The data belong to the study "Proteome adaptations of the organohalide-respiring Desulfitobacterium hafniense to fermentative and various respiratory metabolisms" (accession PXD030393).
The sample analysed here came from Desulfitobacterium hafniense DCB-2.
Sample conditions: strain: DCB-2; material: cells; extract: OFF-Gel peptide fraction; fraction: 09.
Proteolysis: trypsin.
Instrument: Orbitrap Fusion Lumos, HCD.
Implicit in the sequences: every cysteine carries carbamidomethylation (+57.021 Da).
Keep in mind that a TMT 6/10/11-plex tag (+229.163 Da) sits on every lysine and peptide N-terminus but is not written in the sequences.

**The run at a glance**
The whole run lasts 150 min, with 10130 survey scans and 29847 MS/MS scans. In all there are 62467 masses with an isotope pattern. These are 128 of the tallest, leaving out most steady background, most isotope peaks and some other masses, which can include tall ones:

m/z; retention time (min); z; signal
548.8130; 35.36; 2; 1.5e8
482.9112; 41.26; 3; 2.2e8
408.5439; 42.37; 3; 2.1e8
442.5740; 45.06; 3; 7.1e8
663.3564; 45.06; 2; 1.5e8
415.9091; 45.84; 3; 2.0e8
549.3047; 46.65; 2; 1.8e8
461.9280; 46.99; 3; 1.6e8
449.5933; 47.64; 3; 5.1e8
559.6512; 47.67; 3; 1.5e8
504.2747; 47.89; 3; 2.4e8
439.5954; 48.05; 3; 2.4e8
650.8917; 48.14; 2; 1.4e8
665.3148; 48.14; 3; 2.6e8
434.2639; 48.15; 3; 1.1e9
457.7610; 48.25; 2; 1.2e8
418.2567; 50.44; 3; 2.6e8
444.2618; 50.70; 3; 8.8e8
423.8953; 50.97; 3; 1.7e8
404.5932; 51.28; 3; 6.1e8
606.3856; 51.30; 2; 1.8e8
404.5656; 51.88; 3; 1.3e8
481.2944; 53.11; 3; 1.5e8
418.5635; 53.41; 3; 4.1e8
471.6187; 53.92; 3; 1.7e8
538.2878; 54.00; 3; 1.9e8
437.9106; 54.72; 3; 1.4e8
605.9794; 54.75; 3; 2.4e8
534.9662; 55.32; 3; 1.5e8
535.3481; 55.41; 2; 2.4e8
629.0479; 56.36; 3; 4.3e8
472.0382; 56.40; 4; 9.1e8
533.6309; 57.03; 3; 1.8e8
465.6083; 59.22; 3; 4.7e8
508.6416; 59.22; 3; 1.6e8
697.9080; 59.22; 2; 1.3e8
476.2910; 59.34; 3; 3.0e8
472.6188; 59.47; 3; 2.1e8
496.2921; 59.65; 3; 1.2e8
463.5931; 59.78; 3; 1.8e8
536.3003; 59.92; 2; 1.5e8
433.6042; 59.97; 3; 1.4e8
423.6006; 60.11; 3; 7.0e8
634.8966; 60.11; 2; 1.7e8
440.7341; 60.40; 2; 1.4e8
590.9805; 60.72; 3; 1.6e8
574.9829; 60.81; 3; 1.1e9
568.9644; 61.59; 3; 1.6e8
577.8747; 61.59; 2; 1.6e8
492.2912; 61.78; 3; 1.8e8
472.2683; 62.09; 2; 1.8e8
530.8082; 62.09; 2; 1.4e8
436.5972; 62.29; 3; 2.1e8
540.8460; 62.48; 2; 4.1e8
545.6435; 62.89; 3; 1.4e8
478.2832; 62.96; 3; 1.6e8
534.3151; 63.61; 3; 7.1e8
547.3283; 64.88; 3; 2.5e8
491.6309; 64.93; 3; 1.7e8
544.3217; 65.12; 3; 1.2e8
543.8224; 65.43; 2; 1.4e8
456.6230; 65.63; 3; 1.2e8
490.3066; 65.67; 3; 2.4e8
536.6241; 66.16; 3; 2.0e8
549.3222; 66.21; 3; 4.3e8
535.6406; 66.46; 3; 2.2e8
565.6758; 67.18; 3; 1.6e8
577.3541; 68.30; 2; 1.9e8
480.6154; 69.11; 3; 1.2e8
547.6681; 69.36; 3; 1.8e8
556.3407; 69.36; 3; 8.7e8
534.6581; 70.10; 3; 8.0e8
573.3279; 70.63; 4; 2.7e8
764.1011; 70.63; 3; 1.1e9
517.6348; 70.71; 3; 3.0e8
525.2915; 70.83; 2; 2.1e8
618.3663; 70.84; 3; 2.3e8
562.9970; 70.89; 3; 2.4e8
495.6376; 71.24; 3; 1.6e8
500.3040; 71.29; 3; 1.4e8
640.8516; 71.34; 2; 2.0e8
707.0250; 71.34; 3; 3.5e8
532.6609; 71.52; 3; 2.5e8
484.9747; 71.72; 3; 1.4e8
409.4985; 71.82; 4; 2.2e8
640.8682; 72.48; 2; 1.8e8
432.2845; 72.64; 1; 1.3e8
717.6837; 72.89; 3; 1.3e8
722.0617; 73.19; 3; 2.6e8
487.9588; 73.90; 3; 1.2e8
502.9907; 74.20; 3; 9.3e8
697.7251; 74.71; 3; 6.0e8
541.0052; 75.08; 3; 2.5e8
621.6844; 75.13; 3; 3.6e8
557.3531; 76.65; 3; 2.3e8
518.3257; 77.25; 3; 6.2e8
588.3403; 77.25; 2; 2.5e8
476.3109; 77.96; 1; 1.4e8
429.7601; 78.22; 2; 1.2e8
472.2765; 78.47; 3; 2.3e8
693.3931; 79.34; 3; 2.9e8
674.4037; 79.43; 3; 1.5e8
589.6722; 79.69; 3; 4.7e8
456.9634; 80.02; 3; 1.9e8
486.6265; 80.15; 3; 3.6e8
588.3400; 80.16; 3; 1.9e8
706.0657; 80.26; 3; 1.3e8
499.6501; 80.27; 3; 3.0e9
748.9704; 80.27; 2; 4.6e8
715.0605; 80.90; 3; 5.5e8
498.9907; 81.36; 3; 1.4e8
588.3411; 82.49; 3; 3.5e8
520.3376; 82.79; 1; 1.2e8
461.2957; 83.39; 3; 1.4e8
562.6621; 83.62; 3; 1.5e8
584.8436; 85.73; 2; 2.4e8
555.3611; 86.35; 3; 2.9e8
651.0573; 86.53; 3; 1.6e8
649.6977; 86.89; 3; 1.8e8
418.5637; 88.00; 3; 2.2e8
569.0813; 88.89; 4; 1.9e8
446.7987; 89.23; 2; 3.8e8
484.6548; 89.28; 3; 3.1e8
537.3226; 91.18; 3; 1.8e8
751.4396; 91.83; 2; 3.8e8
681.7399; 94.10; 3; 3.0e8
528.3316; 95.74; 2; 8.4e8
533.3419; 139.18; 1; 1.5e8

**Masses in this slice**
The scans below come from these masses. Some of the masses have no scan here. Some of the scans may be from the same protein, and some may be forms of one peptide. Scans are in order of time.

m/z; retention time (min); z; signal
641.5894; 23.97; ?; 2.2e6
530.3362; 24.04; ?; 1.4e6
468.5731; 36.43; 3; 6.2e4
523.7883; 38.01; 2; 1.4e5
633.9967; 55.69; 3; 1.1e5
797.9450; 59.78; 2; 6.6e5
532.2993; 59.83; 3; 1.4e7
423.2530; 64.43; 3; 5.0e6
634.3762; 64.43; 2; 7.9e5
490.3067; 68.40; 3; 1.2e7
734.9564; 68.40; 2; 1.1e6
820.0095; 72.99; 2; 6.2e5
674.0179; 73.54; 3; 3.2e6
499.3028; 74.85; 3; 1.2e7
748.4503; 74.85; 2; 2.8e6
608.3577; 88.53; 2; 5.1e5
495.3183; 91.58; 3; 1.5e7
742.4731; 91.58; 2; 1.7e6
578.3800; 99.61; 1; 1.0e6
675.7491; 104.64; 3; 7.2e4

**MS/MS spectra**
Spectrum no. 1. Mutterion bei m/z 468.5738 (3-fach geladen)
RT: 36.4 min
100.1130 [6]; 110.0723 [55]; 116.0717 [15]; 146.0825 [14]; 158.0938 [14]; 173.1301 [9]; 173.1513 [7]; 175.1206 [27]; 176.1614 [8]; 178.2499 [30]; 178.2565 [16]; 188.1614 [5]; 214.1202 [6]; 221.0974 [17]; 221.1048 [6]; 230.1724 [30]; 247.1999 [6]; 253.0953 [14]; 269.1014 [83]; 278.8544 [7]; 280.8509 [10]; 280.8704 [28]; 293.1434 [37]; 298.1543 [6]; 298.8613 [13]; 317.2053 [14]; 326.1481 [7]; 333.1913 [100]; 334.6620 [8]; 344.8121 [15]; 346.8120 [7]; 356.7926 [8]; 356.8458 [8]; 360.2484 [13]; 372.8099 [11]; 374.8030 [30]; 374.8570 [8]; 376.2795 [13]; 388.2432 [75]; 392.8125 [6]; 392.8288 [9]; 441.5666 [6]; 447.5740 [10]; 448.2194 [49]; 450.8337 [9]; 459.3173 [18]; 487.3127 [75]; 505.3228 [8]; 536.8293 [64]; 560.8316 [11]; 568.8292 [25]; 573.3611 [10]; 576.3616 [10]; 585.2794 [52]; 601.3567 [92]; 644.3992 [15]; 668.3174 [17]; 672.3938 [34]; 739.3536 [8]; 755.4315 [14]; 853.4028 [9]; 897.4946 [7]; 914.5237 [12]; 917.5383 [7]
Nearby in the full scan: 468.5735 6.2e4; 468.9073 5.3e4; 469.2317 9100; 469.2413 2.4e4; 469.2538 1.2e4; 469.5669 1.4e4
Suggested sequence: SAVNAM[Oxidation]HDGTR, near certain, 99%
Matched peaks: 110.0723: immonium H | 158.0938: y(1)-NH3 | 175.1206: y(1) | 214.1202: internal-VN | 230.1724: tag ion | 253.0953: internal-HD | 293.1434: y(5)++ | 317.2053: b(1) | 333.1913: y(3) | 360.2484: a(2) | 388.2432: b(2) | 448.2194: y(4) | 459.3173: a(3) | 487.3127: b(3) | 573.3611: a(4) | 585.2794: y(5) | 601.3567: b(4) | 644.3992: a(5) | 668.3174: y(6)-CH4SO | 672.3938: b(5) | 739.3536: y(7)-CH4SO | 755.4315: b(6)-CH4SO | 853.4028: y(8)-CH4SO

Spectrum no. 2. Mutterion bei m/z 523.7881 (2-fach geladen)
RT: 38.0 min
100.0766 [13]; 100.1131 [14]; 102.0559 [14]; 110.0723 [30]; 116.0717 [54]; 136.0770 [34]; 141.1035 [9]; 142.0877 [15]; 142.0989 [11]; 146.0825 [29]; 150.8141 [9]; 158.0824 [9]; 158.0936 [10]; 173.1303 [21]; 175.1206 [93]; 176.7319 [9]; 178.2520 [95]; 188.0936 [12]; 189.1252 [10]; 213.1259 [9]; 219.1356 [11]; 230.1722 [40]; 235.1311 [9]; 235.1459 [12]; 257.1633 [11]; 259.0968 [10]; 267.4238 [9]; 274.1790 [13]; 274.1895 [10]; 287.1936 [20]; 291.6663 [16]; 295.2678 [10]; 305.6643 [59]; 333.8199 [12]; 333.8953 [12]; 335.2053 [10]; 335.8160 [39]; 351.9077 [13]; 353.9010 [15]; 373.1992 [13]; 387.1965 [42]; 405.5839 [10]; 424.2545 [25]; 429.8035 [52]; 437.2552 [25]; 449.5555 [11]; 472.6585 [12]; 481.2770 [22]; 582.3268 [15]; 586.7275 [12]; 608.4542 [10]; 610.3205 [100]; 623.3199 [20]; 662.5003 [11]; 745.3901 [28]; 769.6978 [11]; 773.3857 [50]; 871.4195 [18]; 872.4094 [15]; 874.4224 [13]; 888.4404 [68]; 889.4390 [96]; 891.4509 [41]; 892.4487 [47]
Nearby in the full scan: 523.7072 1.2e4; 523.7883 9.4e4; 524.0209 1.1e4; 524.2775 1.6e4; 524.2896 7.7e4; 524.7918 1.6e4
Suggested sequence: GHGEYVR, near certain, 98%
Matched peaks: 102.0559: immonium E | 110.0723: immonium H | 136.0770: immonium Y | 158.0936: y(1)-NH3 | 175.1206: y(1) | 230.1722: tag ion | 257.1633: y(2)-NH3 | 274.1895: y(2) | 287.1936: b(1) | 305.6643: b(4)++ | 387.1965: b(5)++ | 424.2545: b(2) | 437.2552: y(3) | 481.2770: b(3) | 582.3268: a(4) | 610.3205: b(4) | 623.3199: y(5) | 745.3901: a(5) | 773.3857: b(5)

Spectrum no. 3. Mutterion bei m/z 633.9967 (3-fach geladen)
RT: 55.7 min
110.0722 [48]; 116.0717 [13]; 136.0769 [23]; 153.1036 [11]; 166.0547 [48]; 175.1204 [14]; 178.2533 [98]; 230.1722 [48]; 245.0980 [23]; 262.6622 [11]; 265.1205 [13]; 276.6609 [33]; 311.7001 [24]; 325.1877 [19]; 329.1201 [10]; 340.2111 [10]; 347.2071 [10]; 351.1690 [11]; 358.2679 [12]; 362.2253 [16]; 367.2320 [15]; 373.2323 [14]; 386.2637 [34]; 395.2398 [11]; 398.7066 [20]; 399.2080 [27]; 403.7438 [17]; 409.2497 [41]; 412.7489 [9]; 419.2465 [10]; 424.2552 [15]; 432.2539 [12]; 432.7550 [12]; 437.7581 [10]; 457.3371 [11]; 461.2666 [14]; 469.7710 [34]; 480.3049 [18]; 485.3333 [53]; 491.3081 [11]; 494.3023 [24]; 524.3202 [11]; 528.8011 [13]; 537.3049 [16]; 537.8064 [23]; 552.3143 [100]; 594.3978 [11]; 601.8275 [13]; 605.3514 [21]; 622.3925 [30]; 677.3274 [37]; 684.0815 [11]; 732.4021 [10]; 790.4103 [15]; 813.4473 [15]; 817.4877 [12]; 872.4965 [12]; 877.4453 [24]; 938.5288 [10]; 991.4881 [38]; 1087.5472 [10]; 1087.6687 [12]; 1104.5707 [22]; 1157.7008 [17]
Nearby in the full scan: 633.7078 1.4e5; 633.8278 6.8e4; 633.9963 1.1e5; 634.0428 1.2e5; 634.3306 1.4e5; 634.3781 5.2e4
Suggested sequence: HGQPM[Oxidation]INSISNETAR, near certain, 99%
Matched peaks: 110.0722: immonium H | 175.1204: y(1) | 230.1722: tag ion | 276.6609: b(3)++ | 325.1877: b(4)++ | 347.2071: y(3) | 367.2320: b(1) | 398.7066: b(5)++ | 424.2552: b(2) | 524.3202: a(3) | 552.3143: b(3) | 677.3274: y(6) | 732.4021: b(5)-CH4SO | 790.4103: y(7) | 877.4453: y(8) | 991.4881: y(9) | 1087.5472: y(10)-NH3 | 1104.5707: y(10)

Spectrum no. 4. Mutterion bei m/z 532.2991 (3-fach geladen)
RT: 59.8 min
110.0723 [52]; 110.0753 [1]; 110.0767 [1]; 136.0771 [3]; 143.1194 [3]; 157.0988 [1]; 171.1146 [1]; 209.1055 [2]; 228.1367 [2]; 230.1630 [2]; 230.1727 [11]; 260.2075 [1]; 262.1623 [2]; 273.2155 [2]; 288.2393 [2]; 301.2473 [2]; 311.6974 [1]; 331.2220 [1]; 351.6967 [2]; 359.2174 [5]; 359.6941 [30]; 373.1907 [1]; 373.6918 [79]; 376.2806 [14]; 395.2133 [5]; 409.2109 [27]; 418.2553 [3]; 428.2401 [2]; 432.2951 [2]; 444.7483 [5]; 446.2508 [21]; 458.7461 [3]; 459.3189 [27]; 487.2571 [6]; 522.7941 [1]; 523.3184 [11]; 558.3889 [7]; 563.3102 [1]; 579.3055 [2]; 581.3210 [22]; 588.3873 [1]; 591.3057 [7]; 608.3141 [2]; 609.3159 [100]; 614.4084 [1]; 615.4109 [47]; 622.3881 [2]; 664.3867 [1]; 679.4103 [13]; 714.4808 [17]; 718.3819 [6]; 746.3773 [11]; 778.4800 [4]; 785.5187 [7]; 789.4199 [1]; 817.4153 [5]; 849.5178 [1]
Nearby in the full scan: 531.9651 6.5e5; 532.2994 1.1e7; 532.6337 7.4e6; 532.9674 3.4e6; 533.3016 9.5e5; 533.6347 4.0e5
Suggested sequence: ESYHAVGVM[Oxidation]K, near certain, 99%
Matched peaks: 110.0723: immonium H | 136.0771: immonium Y | 143.1194: internal-AV-CO | 157.0988: internal-VG | 171.1146: internal-AV | 209.1055: internal-HA | 228.1367: internal-AVG | 230.1630: y(2)-CH4SO++ | 230.1727: tag ion | 262.1623: y(2)++ | 311.6974: y(3)++ | 331.2220: a(1) | 359.2174: b(1) | 373.6918: b(4)++ | 376.2806: y(1) | 409.2109: b(5)++ | 418.2553: a(2) | 428.2401: b(2)-H2O | 446.2508: b(2) | 458.7461: b(6)++ | 459.3189: y(2)-CH4SO | 487.2571: b(7)++ | 523.3184: y(2) | 558.3889: y(3)-CH4SO | 581.3210: a(3) | 591.3057: b(3)-H2O | 609.3159: b(3) | 615.4109: y(4)-CH4SO | 622.3881: y(3) | 679.4103: y(4) | 714.4808: y(5)-CH4SO | 718.3819: a(4) | 746.3773: b(4) | 778.4800: y(5) | 785.5187: y(6)-CH4SO | 789.4199: a(5) | 817.4153: b(5) | 849.5178: y(6)

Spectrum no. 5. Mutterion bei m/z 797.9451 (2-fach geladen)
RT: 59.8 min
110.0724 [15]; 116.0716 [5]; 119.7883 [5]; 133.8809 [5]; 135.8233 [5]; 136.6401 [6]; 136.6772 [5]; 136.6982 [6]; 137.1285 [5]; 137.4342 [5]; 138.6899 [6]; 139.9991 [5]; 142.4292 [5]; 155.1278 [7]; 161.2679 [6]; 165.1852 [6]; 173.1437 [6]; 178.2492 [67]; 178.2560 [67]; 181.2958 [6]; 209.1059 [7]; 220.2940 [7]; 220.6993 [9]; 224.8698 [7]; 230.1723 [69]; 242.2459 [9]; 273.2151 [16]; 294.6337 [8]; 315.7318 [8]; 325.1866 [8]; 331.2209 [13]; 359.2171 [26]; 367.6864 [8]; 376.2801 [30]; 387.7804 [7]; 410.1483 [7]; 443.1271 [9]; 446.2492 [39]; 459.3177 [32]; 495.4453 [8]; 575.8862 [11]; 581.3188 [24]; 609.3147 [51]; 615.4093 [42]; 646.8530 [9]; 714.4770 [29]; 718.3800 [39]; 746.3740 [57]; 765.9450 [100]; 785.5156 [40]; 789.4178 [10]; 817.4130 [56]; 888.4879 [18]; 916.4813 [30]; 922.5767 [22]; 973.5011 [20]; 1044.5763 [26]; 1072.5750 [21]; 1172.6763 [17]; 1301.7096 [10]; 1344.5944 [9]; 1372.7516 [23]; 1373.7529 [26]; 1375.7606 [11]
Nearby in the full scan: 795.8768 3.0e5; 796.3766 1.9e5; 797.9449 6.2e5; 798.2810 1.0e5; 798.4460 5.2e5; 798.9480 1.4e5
Same neutral mass as scan 4, in a different charge state and at about the same time. Recurring here: that scan's b(1), b(2), b(3), b(4), b(5) and y(1).
Suggested sequence: ESYHAVGVM[Oxidation]K, near certain, 99%
Matched peaks: 110.0724: immonium H | 230.1723: tag ion | 331.2209: a(1) | 359.2171: b(1) | 376.2801: y(1) | 446.2492: b(2) | 459.3177: y(2)-CH4SO | 581.3188: a(3) | 609.3147: b(3) | 615.4093: y(4)-CH4SO | 714.4770: y(5)-CH4SO | 718.3800: a(4) | 746.3740: b(4) | 765.9450: p-CH4SO++ | 785.5156: y(6)-CH4SO | 789.4178: a(5) | 817.4130: b(5) | 888.4879: a(6) | 916.4813: b(6) | 922.5767: y(7)-CH4SO | 973.5011: b(7) | 1044.5763: a(8) | 1072.5750: b(8) | 1172.6763: y(9)-CH4SO

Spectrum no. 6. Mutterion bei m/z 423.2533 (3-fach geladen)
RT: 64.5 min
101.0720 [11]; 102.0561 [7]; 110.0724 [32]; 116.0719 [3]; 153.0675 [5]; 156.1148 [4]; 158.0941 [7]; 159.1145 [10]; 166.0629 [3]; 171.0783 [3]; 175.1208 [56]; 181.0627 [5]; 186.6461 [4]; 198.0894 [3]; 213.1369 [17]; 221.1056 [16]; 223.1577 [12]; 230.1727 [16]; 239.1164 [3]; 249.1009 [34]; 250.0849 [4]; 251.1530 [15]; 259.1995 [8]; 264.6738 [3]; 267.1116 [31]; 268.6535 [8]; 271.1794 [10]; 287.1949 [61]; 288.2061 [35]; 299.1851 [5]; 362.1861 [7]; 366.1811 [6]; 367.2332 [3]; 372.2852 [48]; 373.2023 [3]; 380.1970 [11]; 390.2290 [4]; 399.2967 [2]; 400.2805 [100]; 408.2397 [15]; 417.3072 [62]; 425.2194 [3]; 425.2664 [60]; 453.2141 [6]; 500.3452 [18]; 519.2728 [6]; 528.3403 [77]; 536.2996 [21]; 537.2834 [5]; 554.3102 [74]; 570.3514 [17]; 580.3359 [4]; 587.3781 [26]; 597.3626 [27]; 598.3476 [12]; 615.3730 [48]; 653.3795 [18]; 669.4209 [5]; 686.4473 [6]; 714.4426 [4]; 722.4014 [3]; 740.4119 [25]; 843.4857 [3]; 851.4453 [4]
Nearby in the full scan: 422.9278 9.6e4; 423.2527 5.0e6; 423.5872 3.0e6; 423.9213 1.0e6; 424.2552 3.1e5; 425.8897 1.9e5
Suggested sequence: GLQSVEHLR, near certain, 99%
Matched peaks: 101.0720: immonium Q | 102.0561: immonium E | 110.0724: immonium H | 158.0941: y(1)-NH3 | 175.1208: y(1) | 213.1369: y(3)++ | 223.1577: internal-HL-CO | 230.1727: tag ion | 239.1164: internal-EH-CO | 249.1009: internal-EH-H2O | 251.1530: internal-HL | 259.1995: a(1) | 267.1116: internal-EH | 268.6535: y(4)-H2O++ | 271.1794: y(2)-NH3 | 287.1949: b(1) | 288.2061: y(2) | 362.1861: internal-EHL-H2O | 366.1811: internal-VEH | 372.2852: a(2) | 380.1970: internal-EHL | 400.2805: b(2) | 408.2397: y(3)-NH3 | 425.2664: y(3) | 453.2141: internal-SVEH | 500.3452: a(3) | 528.3403: b(3) | 536.2996: y(4)-H2O | 537.2834: y(4)-NH3 | 554.3102: y(4) | 587.3781: a(4) | 597.3626: b(4)-H2O | 598.3476: b(4)-NH3 | 615.3730: b(4) | 653.3795: y(5) | 686.4473: a(5) | 714.4426: b(5) | 722.4014: y(6)-H2O | 740.4119: y(6) | 843.4857: b(6) | 851.4453: y(7)-NH3

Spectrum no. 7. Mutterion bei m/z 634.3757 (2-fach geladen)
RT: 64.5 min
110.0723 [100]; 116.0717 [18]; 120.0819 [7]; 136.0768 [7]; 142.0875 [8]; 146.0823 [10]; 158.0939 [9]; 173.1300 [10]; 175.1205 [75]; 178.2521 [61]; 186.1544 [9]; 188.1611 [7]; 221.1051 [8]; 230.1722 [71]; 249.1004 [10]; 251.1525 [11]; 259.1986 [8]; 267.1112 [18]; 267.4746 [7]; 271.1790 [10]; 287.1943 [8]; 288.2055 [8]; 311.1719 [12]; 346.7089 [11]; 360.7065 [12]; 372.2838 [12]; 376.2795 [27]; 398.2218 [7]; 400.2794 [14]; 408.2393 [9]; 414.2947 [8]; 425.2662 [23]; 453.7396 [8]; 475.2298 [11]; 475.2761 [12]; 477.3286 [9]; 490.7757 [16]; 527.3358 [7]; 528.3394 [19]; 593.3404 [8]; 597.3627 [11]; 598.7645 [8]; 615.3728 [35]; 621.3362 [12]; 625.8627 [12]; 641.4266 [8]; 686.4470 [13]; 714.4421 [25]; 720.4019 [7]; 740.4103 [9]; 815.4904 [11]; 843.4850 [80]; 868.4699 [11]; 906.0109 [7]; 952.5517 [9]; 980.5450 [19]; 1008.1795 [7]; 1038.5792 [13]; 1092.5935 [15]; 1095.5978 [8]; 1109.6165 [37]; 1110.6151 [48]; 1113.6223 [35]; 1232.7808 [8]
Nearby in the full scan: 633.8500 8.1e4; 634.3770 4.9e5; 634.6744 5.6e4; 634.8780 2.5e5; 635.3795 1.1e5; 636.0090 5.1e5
The same neutral mass as scan 6, in a different charge state and at about the same time. Recurring here: that scan's b(3), b(4), b(5), b(6), y(1), y(2), y(3) and y(6).
Suggested sequence: GLQSVEHLR, near certain, 99%
Matched peaks: 110.0723: immonium H | 158.0939: y(1)-NH3 | 175.1205: y(1) | 230.1722: tag ion | 249.1004: internal-EH-H2O | 251.1525: internal-HL | 259.1986: a(1) | 267.1112: internal-EH | 271.1790: y(2)-NH3 | 287.1943: b(1) | 288.2055: y(2) | 372.2838: a(2) | 400.2794: b(2) | 408.2393: y(3)-NH3 | 425.2662: y(3) | 490.7757: b(7)++ | 528.3394: b(3) | 597.3627: b(4)-H2O | 615.3728: b(4) | 625.8627: p-NH3++ | 686.4470: a(5) | 714.4421: b(5) | 740.4103: y(6) | 815.4904: a(6) | 843.4850: b(6) | 868.4699: y(7) | 952.5517: a(7) | 980.5450: b(7)

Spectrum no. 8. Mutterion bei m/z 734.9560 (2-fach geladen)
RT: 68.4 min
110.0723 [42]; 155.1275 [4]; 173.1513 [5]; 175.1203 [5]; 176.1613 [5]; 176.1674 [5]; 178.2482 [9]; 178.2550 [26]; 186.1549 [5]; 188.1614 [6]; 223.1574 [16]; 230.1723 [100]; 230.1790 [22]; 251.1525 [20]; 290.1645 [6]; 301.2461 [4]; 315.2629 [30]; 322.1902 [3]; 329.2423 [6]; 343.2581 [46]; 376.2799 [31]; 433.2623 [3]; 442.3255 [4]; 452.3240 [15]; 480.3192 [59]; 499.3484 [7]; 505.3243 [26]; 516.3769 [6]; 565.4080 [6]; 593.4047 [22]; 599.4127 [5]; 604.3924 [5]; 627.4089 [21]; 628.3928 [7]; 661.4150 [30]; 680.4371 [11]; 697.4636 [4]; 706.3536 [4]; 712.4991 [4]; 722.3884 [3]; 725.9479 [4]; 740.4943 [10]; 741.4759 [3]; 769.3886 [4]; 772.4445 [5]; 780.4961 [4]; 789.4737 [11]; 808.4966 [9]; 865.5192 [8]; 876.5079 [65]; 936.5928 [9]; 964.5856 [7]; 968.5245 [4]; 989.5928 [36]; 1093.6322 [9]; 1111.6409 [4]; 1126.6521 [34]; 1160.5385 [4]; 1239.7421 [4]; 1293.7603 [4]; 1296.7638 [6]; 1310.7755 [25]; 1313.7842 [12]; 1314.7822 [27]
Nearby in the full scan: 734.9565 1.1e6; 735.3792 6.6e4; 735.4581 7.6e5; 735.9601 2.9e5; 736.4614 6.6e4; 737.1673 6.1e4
Suggested sequence: IHLSQGVEK, near certain, 99%
Matched peaks: 110.0723: immonium H | 223.1574: internal-HL-CO | 230.1723: tag ion | 251.1525: internal-HL | 315.2629: a(1) | 343.2581: b(1) | 376.2799: y(1) | 433.2623: b(6)++ | 452.3240: a(2) | 480.3192: b(2) | 505.3243: y(2) | 565.4080: a(3) | 593.4047: b(3) | 604.3924: y(3) | 661.4150: y(4) | 680.4371: b(4) | 725.9479: p-H2O++ | 772.4445: y(5)-NH3 | 780.4961: a(5) | 789.4737: y(5) | 808.4966: b(5) | 865.5192: b(6) | 876.5079: y(6) | 936.5928: a(7) | 964.5856: b(7) | 989.5928: y(7) | 1093.6322: b(8) | 1126.6521: y(8)

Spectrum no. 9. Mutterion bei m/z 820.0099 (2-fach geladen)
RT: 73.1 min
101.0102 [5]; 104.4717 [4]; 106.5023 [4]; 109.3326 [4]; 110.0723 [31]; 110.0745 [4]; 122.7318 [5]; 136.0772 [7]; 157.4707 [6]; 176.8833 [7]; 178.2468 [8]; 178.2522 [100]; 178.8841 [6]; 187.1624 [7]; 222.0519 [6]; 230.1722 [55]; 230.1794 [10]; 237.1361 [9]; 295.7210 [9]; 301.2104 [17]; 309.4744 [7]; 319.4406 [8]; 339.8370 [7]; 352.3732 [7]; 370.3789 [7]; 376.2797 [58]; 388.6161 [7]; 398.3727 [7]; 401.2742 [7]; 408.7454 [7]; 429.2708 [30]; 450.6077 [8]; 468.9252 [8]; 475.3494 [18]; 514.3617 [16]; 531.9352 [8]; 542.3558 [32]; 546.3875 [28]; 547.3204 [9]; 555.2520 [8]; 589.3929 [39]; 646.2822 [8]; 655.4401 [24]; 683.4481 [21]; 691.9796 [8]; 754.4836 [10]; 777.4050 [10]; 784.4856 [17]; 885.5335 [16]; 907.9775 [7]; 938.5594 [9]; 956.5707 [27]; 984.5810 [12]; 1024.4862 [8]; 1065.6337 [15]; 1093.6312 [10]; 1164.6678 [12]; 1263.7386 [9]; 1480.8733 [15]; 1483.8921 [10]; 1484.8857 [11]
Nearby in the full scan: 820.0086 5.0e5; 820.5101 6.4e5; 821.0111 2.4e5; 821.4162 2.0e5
Suggested sequence: AQIIETAHAVK, near certain, 99%
Matched peaks: 110.0723: immonium H | 230.1722: tag ion | 301.2104: b(1) | 376.2797: y(1) | 401.2742: a(2) | 429.2708: b(2) | 475.3494: y(2) | 514.3617: a(3) | 542.3558: b(3) | 546.3875: y(3) | 547.3204: b(8)++ | 655.4401: b(4) | 683.4481: y(4) | 754.4836: y(5) | 784.4856: b(5) | 885.5335: b(6) | 938.5594: b(7)-H2O | 956.5707: b(7) | 984.5810: y(7) | 1065.6337: a(8) | 1093.6312: b(8) | 1164.6678: b(9) | 1263.7386: b(10)

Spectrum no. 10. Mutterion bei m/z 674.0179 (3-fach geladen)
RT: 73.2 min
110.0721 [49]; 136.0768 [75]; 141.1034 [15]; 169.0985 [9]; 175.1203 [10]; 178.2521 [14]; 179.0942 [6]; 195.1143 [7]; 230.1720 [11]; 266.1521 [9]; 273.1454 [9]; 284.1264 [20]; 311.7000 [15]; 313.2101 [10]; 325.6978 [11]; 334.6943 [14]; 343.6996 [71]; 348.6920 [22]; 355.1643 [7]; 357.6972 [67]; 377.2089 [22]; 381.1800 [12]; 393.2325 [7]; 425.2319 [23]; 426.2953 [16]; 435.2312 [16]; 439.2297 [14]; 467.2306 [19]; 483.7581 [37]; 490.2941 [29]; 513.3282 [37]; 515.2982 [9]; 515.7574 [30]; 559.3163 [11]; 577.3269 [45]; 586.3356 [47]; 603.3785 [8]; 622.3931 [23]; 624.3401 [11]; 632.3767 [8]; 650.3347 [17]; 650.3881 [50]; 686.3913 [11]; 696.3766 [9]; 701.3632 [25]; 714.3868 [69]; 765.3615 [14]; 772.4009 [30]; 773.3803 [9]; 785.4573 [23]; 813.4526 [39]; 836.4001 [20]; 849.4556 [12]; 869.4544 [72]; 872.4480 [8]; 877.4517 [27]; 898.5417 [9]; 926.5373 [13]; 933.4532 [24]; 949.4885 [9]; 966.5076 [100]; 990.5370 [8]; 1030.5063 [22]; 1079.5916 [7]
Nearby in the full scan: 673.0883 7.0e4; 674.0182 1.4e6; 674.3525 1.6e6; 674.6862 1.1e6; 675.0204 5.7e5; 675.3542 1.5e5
Suggested sequence: M[Oxidation]LSHYIPPADATVM[Oxidation]GR, near certain, 99%
Matched peaks: 110.0721: immonium H | 136.0768: immonium Y | 141.1034: internal-PA-CO | 169.0985: internal-PA | 175.1203: y(1) | 195.1143: internal-PP | 230.1720: tag ion | 266.1521: internal-PPA | 284.1264: internal-PAD | 348.6920: b(4)-H2O++ | 355.1643: internal-PADA | 357.6972: b(4)++ | 377.2089: b(1) | 381.1800: internal-PPAD | 426.2953: b(2)-CH4SO | 435.2312: y(9)-CH4SO++ | 439.2297: b(5)++ | 467.2306: y(9)++ | 483.7581: y(10)-CH4SO++ | 490.2941: b(2) | 513.3282: b(3)-CH4SO | 515.2982: y(5)-CH4SO | 515.7574: y(10)++ | 559.3163: b(3)-H2O | 577.3269: b(3) | 586.3356: y(6)-CH4SO | 650.3347: y(6) | 650.3881: b(4)-CH4SO | 686.3913: a(4) | 696.3766: b(4)-H2O | 701.3632: y(7)-CH4SO | 714.3868: b(4) | 765.3615: y(7) | 772.4009: y(8)-CH4SO | 813.4526: b(5)-CH4SO | 836.4001: y(8) | 849.4556: a(5) | 869.4544: y(9)-CH4SO | 877.4517: b(5) | 926.5373: b(6)-CH4SO | 933.4532: y(9) | 966.5076: y(10)-CH4SO | 990.5370: b(6) | 1030.5063: y(10) | 1079.5916: y(11)-CH4SO

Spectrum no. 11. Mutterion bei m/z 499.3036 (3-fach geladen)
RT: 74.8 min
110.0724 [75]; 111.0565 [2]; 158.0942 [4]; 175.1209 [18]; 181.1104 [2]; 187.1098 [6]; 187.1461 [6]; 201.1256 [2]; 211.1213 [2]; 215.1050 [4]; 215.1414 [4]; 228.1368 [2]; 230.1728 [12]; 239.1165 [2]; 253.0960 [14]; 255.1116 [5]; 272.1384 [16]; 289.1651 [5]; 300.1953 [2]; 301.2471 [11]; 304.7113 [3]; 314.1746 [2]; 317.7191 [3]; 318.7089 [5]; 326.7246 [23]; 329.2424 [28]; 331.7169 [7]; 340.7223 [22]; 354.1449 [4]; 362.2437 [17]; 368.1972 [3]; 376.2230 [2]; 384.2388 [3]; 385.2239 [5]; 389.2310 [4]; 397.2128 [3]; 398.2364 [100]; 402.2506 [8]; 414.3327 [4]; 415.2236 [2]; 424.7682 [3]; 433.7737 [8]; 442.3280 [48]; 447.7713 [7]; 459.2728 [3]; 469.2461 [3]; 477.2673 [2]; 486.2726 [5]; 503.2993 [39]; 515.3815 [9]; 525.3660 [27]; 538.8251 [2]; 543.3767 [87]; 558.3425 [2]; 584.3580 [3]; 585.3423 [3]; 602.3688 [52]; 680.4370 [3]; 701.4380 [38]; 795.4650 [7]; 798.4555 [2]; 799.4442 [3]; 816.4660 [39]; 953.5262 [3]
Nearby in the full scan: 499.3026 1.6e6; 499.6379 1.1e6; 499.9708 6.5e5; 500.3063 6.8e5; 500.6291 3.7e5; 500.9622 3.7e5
Suggested sequence: VLTHDVVTLNR, near certain, 99%
Matched peaks: 110.0724: immonium H | 158.0942: y(1)-NH3 | 175.1209: y(1) | 187.1098: internal-DV-CO | 187.1461: internal-LT-CO | 201.1256: internal-VT | 211.1213: internal-TH-CO | 215.1050: internal-DV | 215.1414: internal-LT | 228.1368: internal-LN | 230.1728: tag ion | 239.1165: internal-TH | 253.0960: internal-HD | 272.1384: y(2)-NH3 | 289.1651: y(2) | 300.1953: internal-VVT | 301.2471: a(1) | 314.1746: internal-DVV | 329.2424: b(1) | 331.7169: b(4)-H2O++ | 340.7223: b(4)++ | 354.1449: internal-THD | 384.2388: y(3)-H2O | 385.2239: y(3)-NH3 | 389.2310: b(5)-H2O++ | 398.2364: b(5)++ | 402.2506: y(3) | 414.3327: a(2) | 415.2236: internal-DVVT | 442.3280: b(2) | 447.7713: b(6)++ | 477.2673: y(8)++ | 486.2726: y(4)-NH3 | 503.2993: y(4) | 515.3815: a(3) | 525.3660: b(3)-H2O | 538.8251: b(8)-H2O++ | 543.3767: b(3) | 584.3580: y(5)-H2O | 585.3423: y(5)-NH3 | 602.3688: y(5) | 680.4370: b(4) | 701.4380: y(6) | 795.4650: b(5) | 798.4555: y(7)-H2O | 799.4442: y(7)-NH3 | 816.4660: y(7) | 953.5262: y(8)

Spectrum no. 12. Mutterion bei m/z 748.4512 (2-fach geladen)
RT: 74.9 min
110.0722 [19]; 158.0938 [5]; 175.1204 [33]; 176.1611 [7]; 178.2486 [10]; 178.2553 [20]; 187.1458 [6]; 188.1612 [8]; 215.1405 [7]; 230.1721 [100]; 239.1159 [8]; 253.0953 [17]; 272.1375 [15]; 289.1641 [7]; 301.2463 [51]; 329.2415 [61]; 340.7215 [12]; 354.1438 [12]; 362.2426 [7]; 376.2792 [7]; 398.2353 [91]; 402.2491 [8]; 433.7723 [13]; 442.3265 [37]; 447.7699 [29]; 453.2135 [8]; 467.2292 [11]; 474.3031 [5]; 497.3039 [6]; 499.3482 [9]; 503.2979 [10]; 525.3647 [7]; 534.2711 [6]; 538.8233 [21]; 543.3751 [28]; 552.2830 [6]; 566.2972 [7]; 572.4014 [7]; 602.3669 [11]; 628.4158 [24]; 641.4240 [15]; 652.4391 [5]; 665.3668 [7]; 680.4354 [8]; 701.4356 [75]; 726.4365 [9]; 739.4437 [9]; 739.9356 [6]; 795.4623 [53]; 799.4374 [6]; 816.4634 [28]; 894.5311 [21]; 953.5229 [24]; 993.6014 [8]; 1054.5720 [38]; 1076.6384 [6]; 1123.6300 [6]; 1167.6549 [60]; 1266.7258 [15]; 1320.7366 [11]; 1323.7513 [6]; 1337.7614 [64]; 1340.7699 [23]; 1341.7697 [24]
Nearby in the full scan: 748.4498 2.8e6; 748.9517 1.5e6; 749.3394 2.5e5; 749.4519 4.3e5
The same neutral mass as scan 11, in a different charge state and at about the same time. The peaks in common include that scan's y(1), y(2), y(3), y(4), y(5), y(6), y(7) and y(8).
Suggested sequence: VLTHDVVTLNR, near certain, 99%
Matched peaks: 110.0722: immonium H | 158.0938: y(1)-NH3 | 175.1204: y(1) | 187.1458: internal-LT-CO | 215.1405: internal-LT | 230.1721: tag ion | 239.1159: internal-TH | 253.0953: internal-HD | 272.1375: y(2)-NH3 | 289.1641: y(2) | 301.2463: a(1) | 329.2415: b(1) | 354.1438: internal-THD | 398.2353: b(5)++ | 402.2491: y(3) | 442.3265: b(2) | 447.7699: b(6)++ | 453.2135: internal-THDV | 467.2292: internal-LTHD | 497.3039: b(7)++ | 503.2979: y(4) | 525.3647: b(3)-H2O | 538.8233: b(8)-H2O++ | 543.3751: b(3) | 602.3669: y(5) | 652.4391: a(4) | 680.4354: b(4) | 701.4356: y(6) | 739.4437: p-H2O++ | 739.9356: p-NH3++ | 795.4623: b(5) | 799.4374: y(7)-NH3 | 816.4634: y(7) | 894.5311: b(6) | 953.5229: y(8) | 993.6014: b(7) | 1054.5720: y(9) | 1076.6384: b(8)-H2O | 1167.6549: y(10)

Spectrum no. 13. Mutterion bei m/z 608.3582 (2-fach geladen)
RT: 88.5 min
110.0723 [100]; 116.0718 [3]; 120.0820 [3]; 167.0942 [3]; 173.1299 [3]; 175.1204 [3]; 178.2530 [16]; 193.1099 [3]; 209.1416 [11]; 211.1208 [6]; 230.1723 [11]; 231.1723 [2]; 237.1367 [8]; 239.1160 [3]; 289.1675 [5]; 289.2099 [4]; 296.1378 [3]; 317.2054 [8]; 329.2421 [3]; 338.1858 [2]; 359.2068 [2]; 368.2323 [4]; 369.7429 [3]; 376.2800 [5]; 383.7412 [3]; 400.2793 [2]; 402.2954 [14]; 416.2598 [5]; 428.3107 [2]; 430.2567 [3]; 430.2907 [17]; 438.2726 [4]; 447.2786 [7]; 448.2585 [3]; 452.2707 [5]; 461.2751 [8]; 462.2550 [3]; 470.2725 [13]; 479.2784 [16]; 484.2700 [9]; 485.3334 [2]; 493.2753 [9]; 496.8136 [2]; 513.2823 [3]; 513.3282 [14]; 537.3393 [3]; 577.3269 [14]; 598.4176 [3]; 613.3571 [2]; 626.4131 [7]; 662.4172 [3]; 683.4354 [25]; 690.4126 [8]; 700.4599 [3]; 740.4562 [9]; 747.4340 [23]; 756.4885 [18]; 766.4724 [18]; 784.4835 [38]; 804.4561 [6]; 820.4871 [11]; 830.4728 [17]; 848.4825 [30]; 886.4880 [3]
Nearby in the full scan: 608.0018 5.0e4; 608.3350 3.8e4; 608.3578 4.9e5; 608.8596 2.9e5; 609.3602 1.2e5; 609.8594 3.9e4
Suggested sequence: SIM[Oxidation]LGTHVL, near certain, 99%
Matched peaks: 110.0723: immonium H | 209.1416: internal-HV-CO | 211.1208: internal-TH-CO | 230.1723: tag ion | 231.1723: y(2) | 237.1367: internal-HV | 239.1160: internal-TH | 289.2099: a(1) | 296.1378: internal-GTH | 317.2054: b(1) | 338.1858: internal-THV | 368.2323: y(3) | 402.2954: a(2) | 430.2907: b(2) | 484.2700: b(7)-H2O++ | 493.2753: b(7)++ | 513.3282: b(3)-CH4SO | 577.3269: b(3) | 626.4131: b(4)-CH4SO | 662.4172: a(4) | 683.4354: b(5)-CH4SO | 690.4126: b(4) | 747.4340: b(5) | 784.4835: b(6)-CH4SO | 820.4871: a(6) | 830.4728: b(6)-H2O | 848.4825: b(6)

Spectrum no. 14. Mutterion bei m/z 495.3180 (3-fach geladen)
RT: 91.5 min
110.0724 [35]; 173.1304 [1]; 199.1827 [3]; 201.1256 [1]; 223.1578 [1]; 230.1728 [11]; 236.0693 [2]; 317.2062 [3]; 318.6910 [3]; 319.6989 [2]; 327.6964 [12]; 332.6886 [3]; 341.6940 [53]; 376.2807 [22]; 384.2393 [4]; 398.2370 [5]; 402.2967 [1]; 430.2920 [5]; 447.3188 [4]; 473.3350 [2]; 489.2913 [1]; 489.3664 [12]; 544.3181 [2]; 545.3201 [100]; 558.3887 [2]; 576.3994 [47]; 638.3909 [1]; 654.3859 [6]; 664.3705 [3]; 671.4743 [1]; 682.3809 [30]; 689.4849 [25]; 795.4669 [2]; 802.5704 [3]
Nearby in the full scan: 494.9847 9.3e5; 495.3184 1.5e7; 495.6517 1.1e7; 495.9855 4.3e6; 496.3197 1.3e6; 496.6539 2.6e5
Suggested sequence: SLDHLISLK, near certain, 99%
Matched peaks: 110.0724: immonium H | 173.1304: internal-IS-CO | 201.1256: internal-IS | 230.1728: tag ion | 317.2062: b(1) | 332.6886: b(4)-H2O++ | 341.6940: b(4)++ | 376.2807: y(1) | 398.2370: b(5)++ | 402.2967: a(2) | 430.2920: b(2) | 489.2913: b(7)-H2O++ | 489.3664: y(2) | 545.3201: b(3) | 558.3887: y(3)-H2O | 576.3994: y(3) | 654.3859: a(4) | 664.3705: b(4)-H2O | 671.4743: y(4)-H2O | 682.3809: b(4) | 689.4849: y(4) | 795.4669: b(5) | 802.5704: y(5)

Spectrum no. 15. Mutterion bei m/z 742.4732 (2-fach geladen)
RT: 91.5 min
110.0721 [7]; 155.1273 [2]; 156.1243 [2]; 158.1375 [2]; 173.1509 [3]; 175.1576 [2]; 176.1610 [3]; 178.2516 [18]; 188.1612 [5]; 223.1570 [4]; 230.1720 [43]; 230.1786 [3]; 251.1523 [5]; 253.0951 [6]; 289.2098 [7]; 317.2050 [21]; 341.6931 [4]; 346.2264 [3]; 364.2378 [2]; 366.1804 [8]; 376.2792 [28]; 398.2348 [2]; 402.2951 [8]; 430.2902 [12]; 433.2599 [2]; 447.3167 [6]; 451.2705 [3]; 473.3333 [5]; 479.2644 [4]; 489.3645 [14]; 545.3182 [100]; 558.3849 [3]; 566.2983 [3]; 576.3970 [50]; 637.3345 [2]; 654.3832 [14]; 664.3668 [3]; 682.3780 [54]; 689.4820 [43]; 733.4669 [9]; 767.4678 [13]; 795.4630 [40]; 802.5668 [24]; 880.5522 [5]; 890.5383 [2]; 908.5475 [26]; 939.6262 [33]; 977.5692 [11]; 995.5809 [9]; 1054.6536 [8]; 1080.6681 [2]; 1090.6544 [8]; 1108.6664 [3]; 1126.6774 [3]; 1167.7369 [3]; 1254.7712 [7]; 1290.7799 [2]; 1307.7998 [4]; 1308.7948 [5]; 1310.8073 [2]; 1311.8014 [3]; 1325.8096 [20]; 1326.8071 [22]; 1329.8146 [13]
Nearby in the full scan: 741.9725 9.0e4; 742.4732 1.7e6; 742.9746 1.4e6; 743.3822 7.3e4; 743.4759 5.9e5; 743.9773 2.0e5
The same neutral mass as scan 14, at another charge and at about the same time. Recurring here: that scan's b(4)++, b(5), b(5)++, y(1), y(2), y(3), y(4) and y(5).
Suggested sequence: SLDHLISLK, near certain, 99%
Matched peaks: 110.0721: immonium H | 223.1570: internal-HL-CO | 230.1720: tag ion | 251.1523: internal-HL | 253.0951: internal-DH | 289.2098: a(1) | 317.2050: b(1) | 341.6931: b(4)++ | 364.2378: internal-HLI | 366.1804: internal-LDH | 376.2792: y(1) | 398.2348: b(5)++ | 402.2951: a(2) | 430.2902: b(2) | 451.2705: internal-HLIS | 479.2644: internal-LDHL | 489.3645: y(2) | 545.3182: b(3) | 558.3849: y(3)-H2O | 576.3970: y(3) | 654.3832: a(4) | 664.3668: b(4)-H2O | 682.3780: b(4) | 689.4820: y(4) | 733.4669: p-H2O++ | 767.4678: a(5) | 795.4630: b(5) | 802.5668: y(5) | 880.5522: a(6) | 890.5383: b(6)-H2O | 908.5475: b(6) | 939.6262: y(6) | 977.5692: b(7)-H2O | 995.5809: b(7) | 1054.6536: y(7) | 1080.6681: a(8) | 1090.6544: b(8)-H2O | 1108.6664: b(8) | 1167.7369: y(8)

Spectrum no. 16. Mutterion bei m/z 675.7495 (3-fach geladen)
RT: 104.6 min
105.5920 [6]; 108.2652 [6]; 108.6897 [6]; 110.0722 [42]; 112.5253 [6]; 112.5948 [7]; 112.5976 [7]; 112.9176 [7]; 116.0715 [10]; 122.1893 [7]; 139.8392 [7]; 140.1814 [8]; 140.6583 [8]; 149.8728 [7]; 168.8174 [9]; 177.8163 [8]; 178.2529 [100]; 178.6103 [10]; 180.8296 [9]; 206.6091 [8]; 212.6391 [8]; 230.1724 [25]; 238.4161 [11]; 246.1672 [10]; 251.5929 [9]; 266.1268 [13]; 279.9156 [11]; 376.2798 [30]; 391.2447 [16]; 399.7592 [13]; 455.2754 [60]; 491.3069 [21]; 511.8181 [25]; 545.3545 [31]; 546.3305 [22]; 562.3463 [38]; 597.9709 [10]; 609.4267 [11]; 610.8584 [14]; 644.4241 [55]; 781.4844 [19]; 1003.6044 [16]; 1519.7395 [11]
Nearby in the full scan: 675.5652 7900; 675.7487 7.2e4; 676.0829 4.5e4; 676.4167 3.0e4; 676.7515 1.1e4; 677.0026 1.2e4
Suggested sequence: TLTVHQLSQLLADK, near certain, 99%
Matched peaks: 110.0722: immonium H | 230.1724: tag ion | 266.1268: internal-HQ | 376.2798: y(1) | 391.2447: b(5)++ | 455.2754: b(6)++ | 491.3069: y(2) | 511.8181: b(7)++ | 545.3545: b(3) | 546.3305: b(8)-H2O++ | 562.3463: y(3) | 644.4241: b(4) | 781.4844: b(5) | 1003.6044: y(7)

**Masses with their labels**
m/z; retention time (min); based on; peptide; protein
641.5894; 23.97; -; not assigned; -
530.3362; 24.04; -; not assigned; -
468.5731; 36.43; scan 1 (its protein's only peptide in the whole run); SAVNAM[Oxidation]HDGTR; Methyl-accepting chemotaxis sensory transducer (B8G2B1) (rests on one peptide)
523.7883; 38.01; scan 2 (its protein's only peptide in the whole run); GHGEYVR; allantoinase (B8G121) (rests on one peptide)
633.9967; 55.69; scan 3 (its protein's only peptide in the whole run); HGQPM[Oxidation]INSISNETAR; Dihydropteroate synthase DHPS (B8FV86) (rests on one peptide)
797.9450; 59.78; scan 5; ESYHAVGVM[Oxidation]K; Methyl-accepting chemotaxis sensory transducer with Cache sensor (B8G266)
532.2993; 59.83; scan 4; ESYHAVGVM[Oxidation]K; Methyl-accepting chemotaxis sensory transducer with Cache sensor (B8G266)
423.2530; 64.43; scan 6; GLQSVEHLR; Methyl-accepting chemotaxis sensory transducer with Cache sensor (B8G266)
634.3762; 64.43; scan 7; GLQSVEHLR; Methyl-accepting chemotaxis sensory transducer with Cache sensor (B8G266)
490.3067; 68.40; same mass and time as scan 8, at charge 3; IHLSQGVEK; Phospho-2-dehydro-3-deoxyheptonate aldolase (B8FPI0)
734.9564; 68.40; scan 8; IHLSQGVEK; Phospho-2-dehydro-3-deoxyheptonate aldolase (B8FPI0)
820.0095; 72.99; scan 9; AQIIETAHAVK; Phospho-2-dehydro-3-deoxyheptonate aldolase (B8FPI0)
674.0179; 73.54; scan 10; M[Oxidation]LSHYIPPADATVM[Oxidation]GR; gatA
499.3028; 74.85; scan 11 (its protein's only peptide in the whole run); VLTHDVVTLNR; DUF3828 domain-containing protein (B8G253) (rests on one peptide)
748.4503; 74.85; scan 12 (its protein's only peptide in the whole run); VLTHDVVTLNR; DUF3828 domain-containing protein (B8G253) (rests on one peptide)
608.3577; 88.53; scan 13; SIM[Oxidation]LGTHVL; gatA
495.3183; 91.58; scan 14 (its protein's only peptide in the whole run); SLDHLISLK; Exonuclease RNase T and DNA polymerase III (B8FYQ0) (rests on one peptide)
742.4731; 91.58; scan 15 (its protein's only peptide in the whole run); SLDHLISLK; Exonuclease RNase T and DNA polymerase III (B8FYQ0) (rests on one peptide)
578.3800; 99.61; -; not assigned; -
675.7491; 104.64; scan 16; TLTVHQLSQLLADK; gatA

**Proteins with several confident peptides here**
- Scans 4, 5, 6 and 7: 2 peptides of Methyl-accepting chemotaxis sensory transducer with Cache sensor (Dhaf_1328, B8G266). These scans cover residues 439-447 and 540-549 of its 658 residues.
- Scans 8 and 9: 2 peptides of Phospho-2-dehydro-3-deoxyheptonate aldolase (Dhaf_3394, B8FPI0). These scans cover residues 28-36 and 108-118 of its 342 residues.
- Scans 10, 13 and 16: 3 peptides of Glutamyl-tRNA(Gln) amidotransferase subunit A (gatA, B8FXM3). These scans cover residues 5-18, 95-110 and 360-368 of its 491 residues.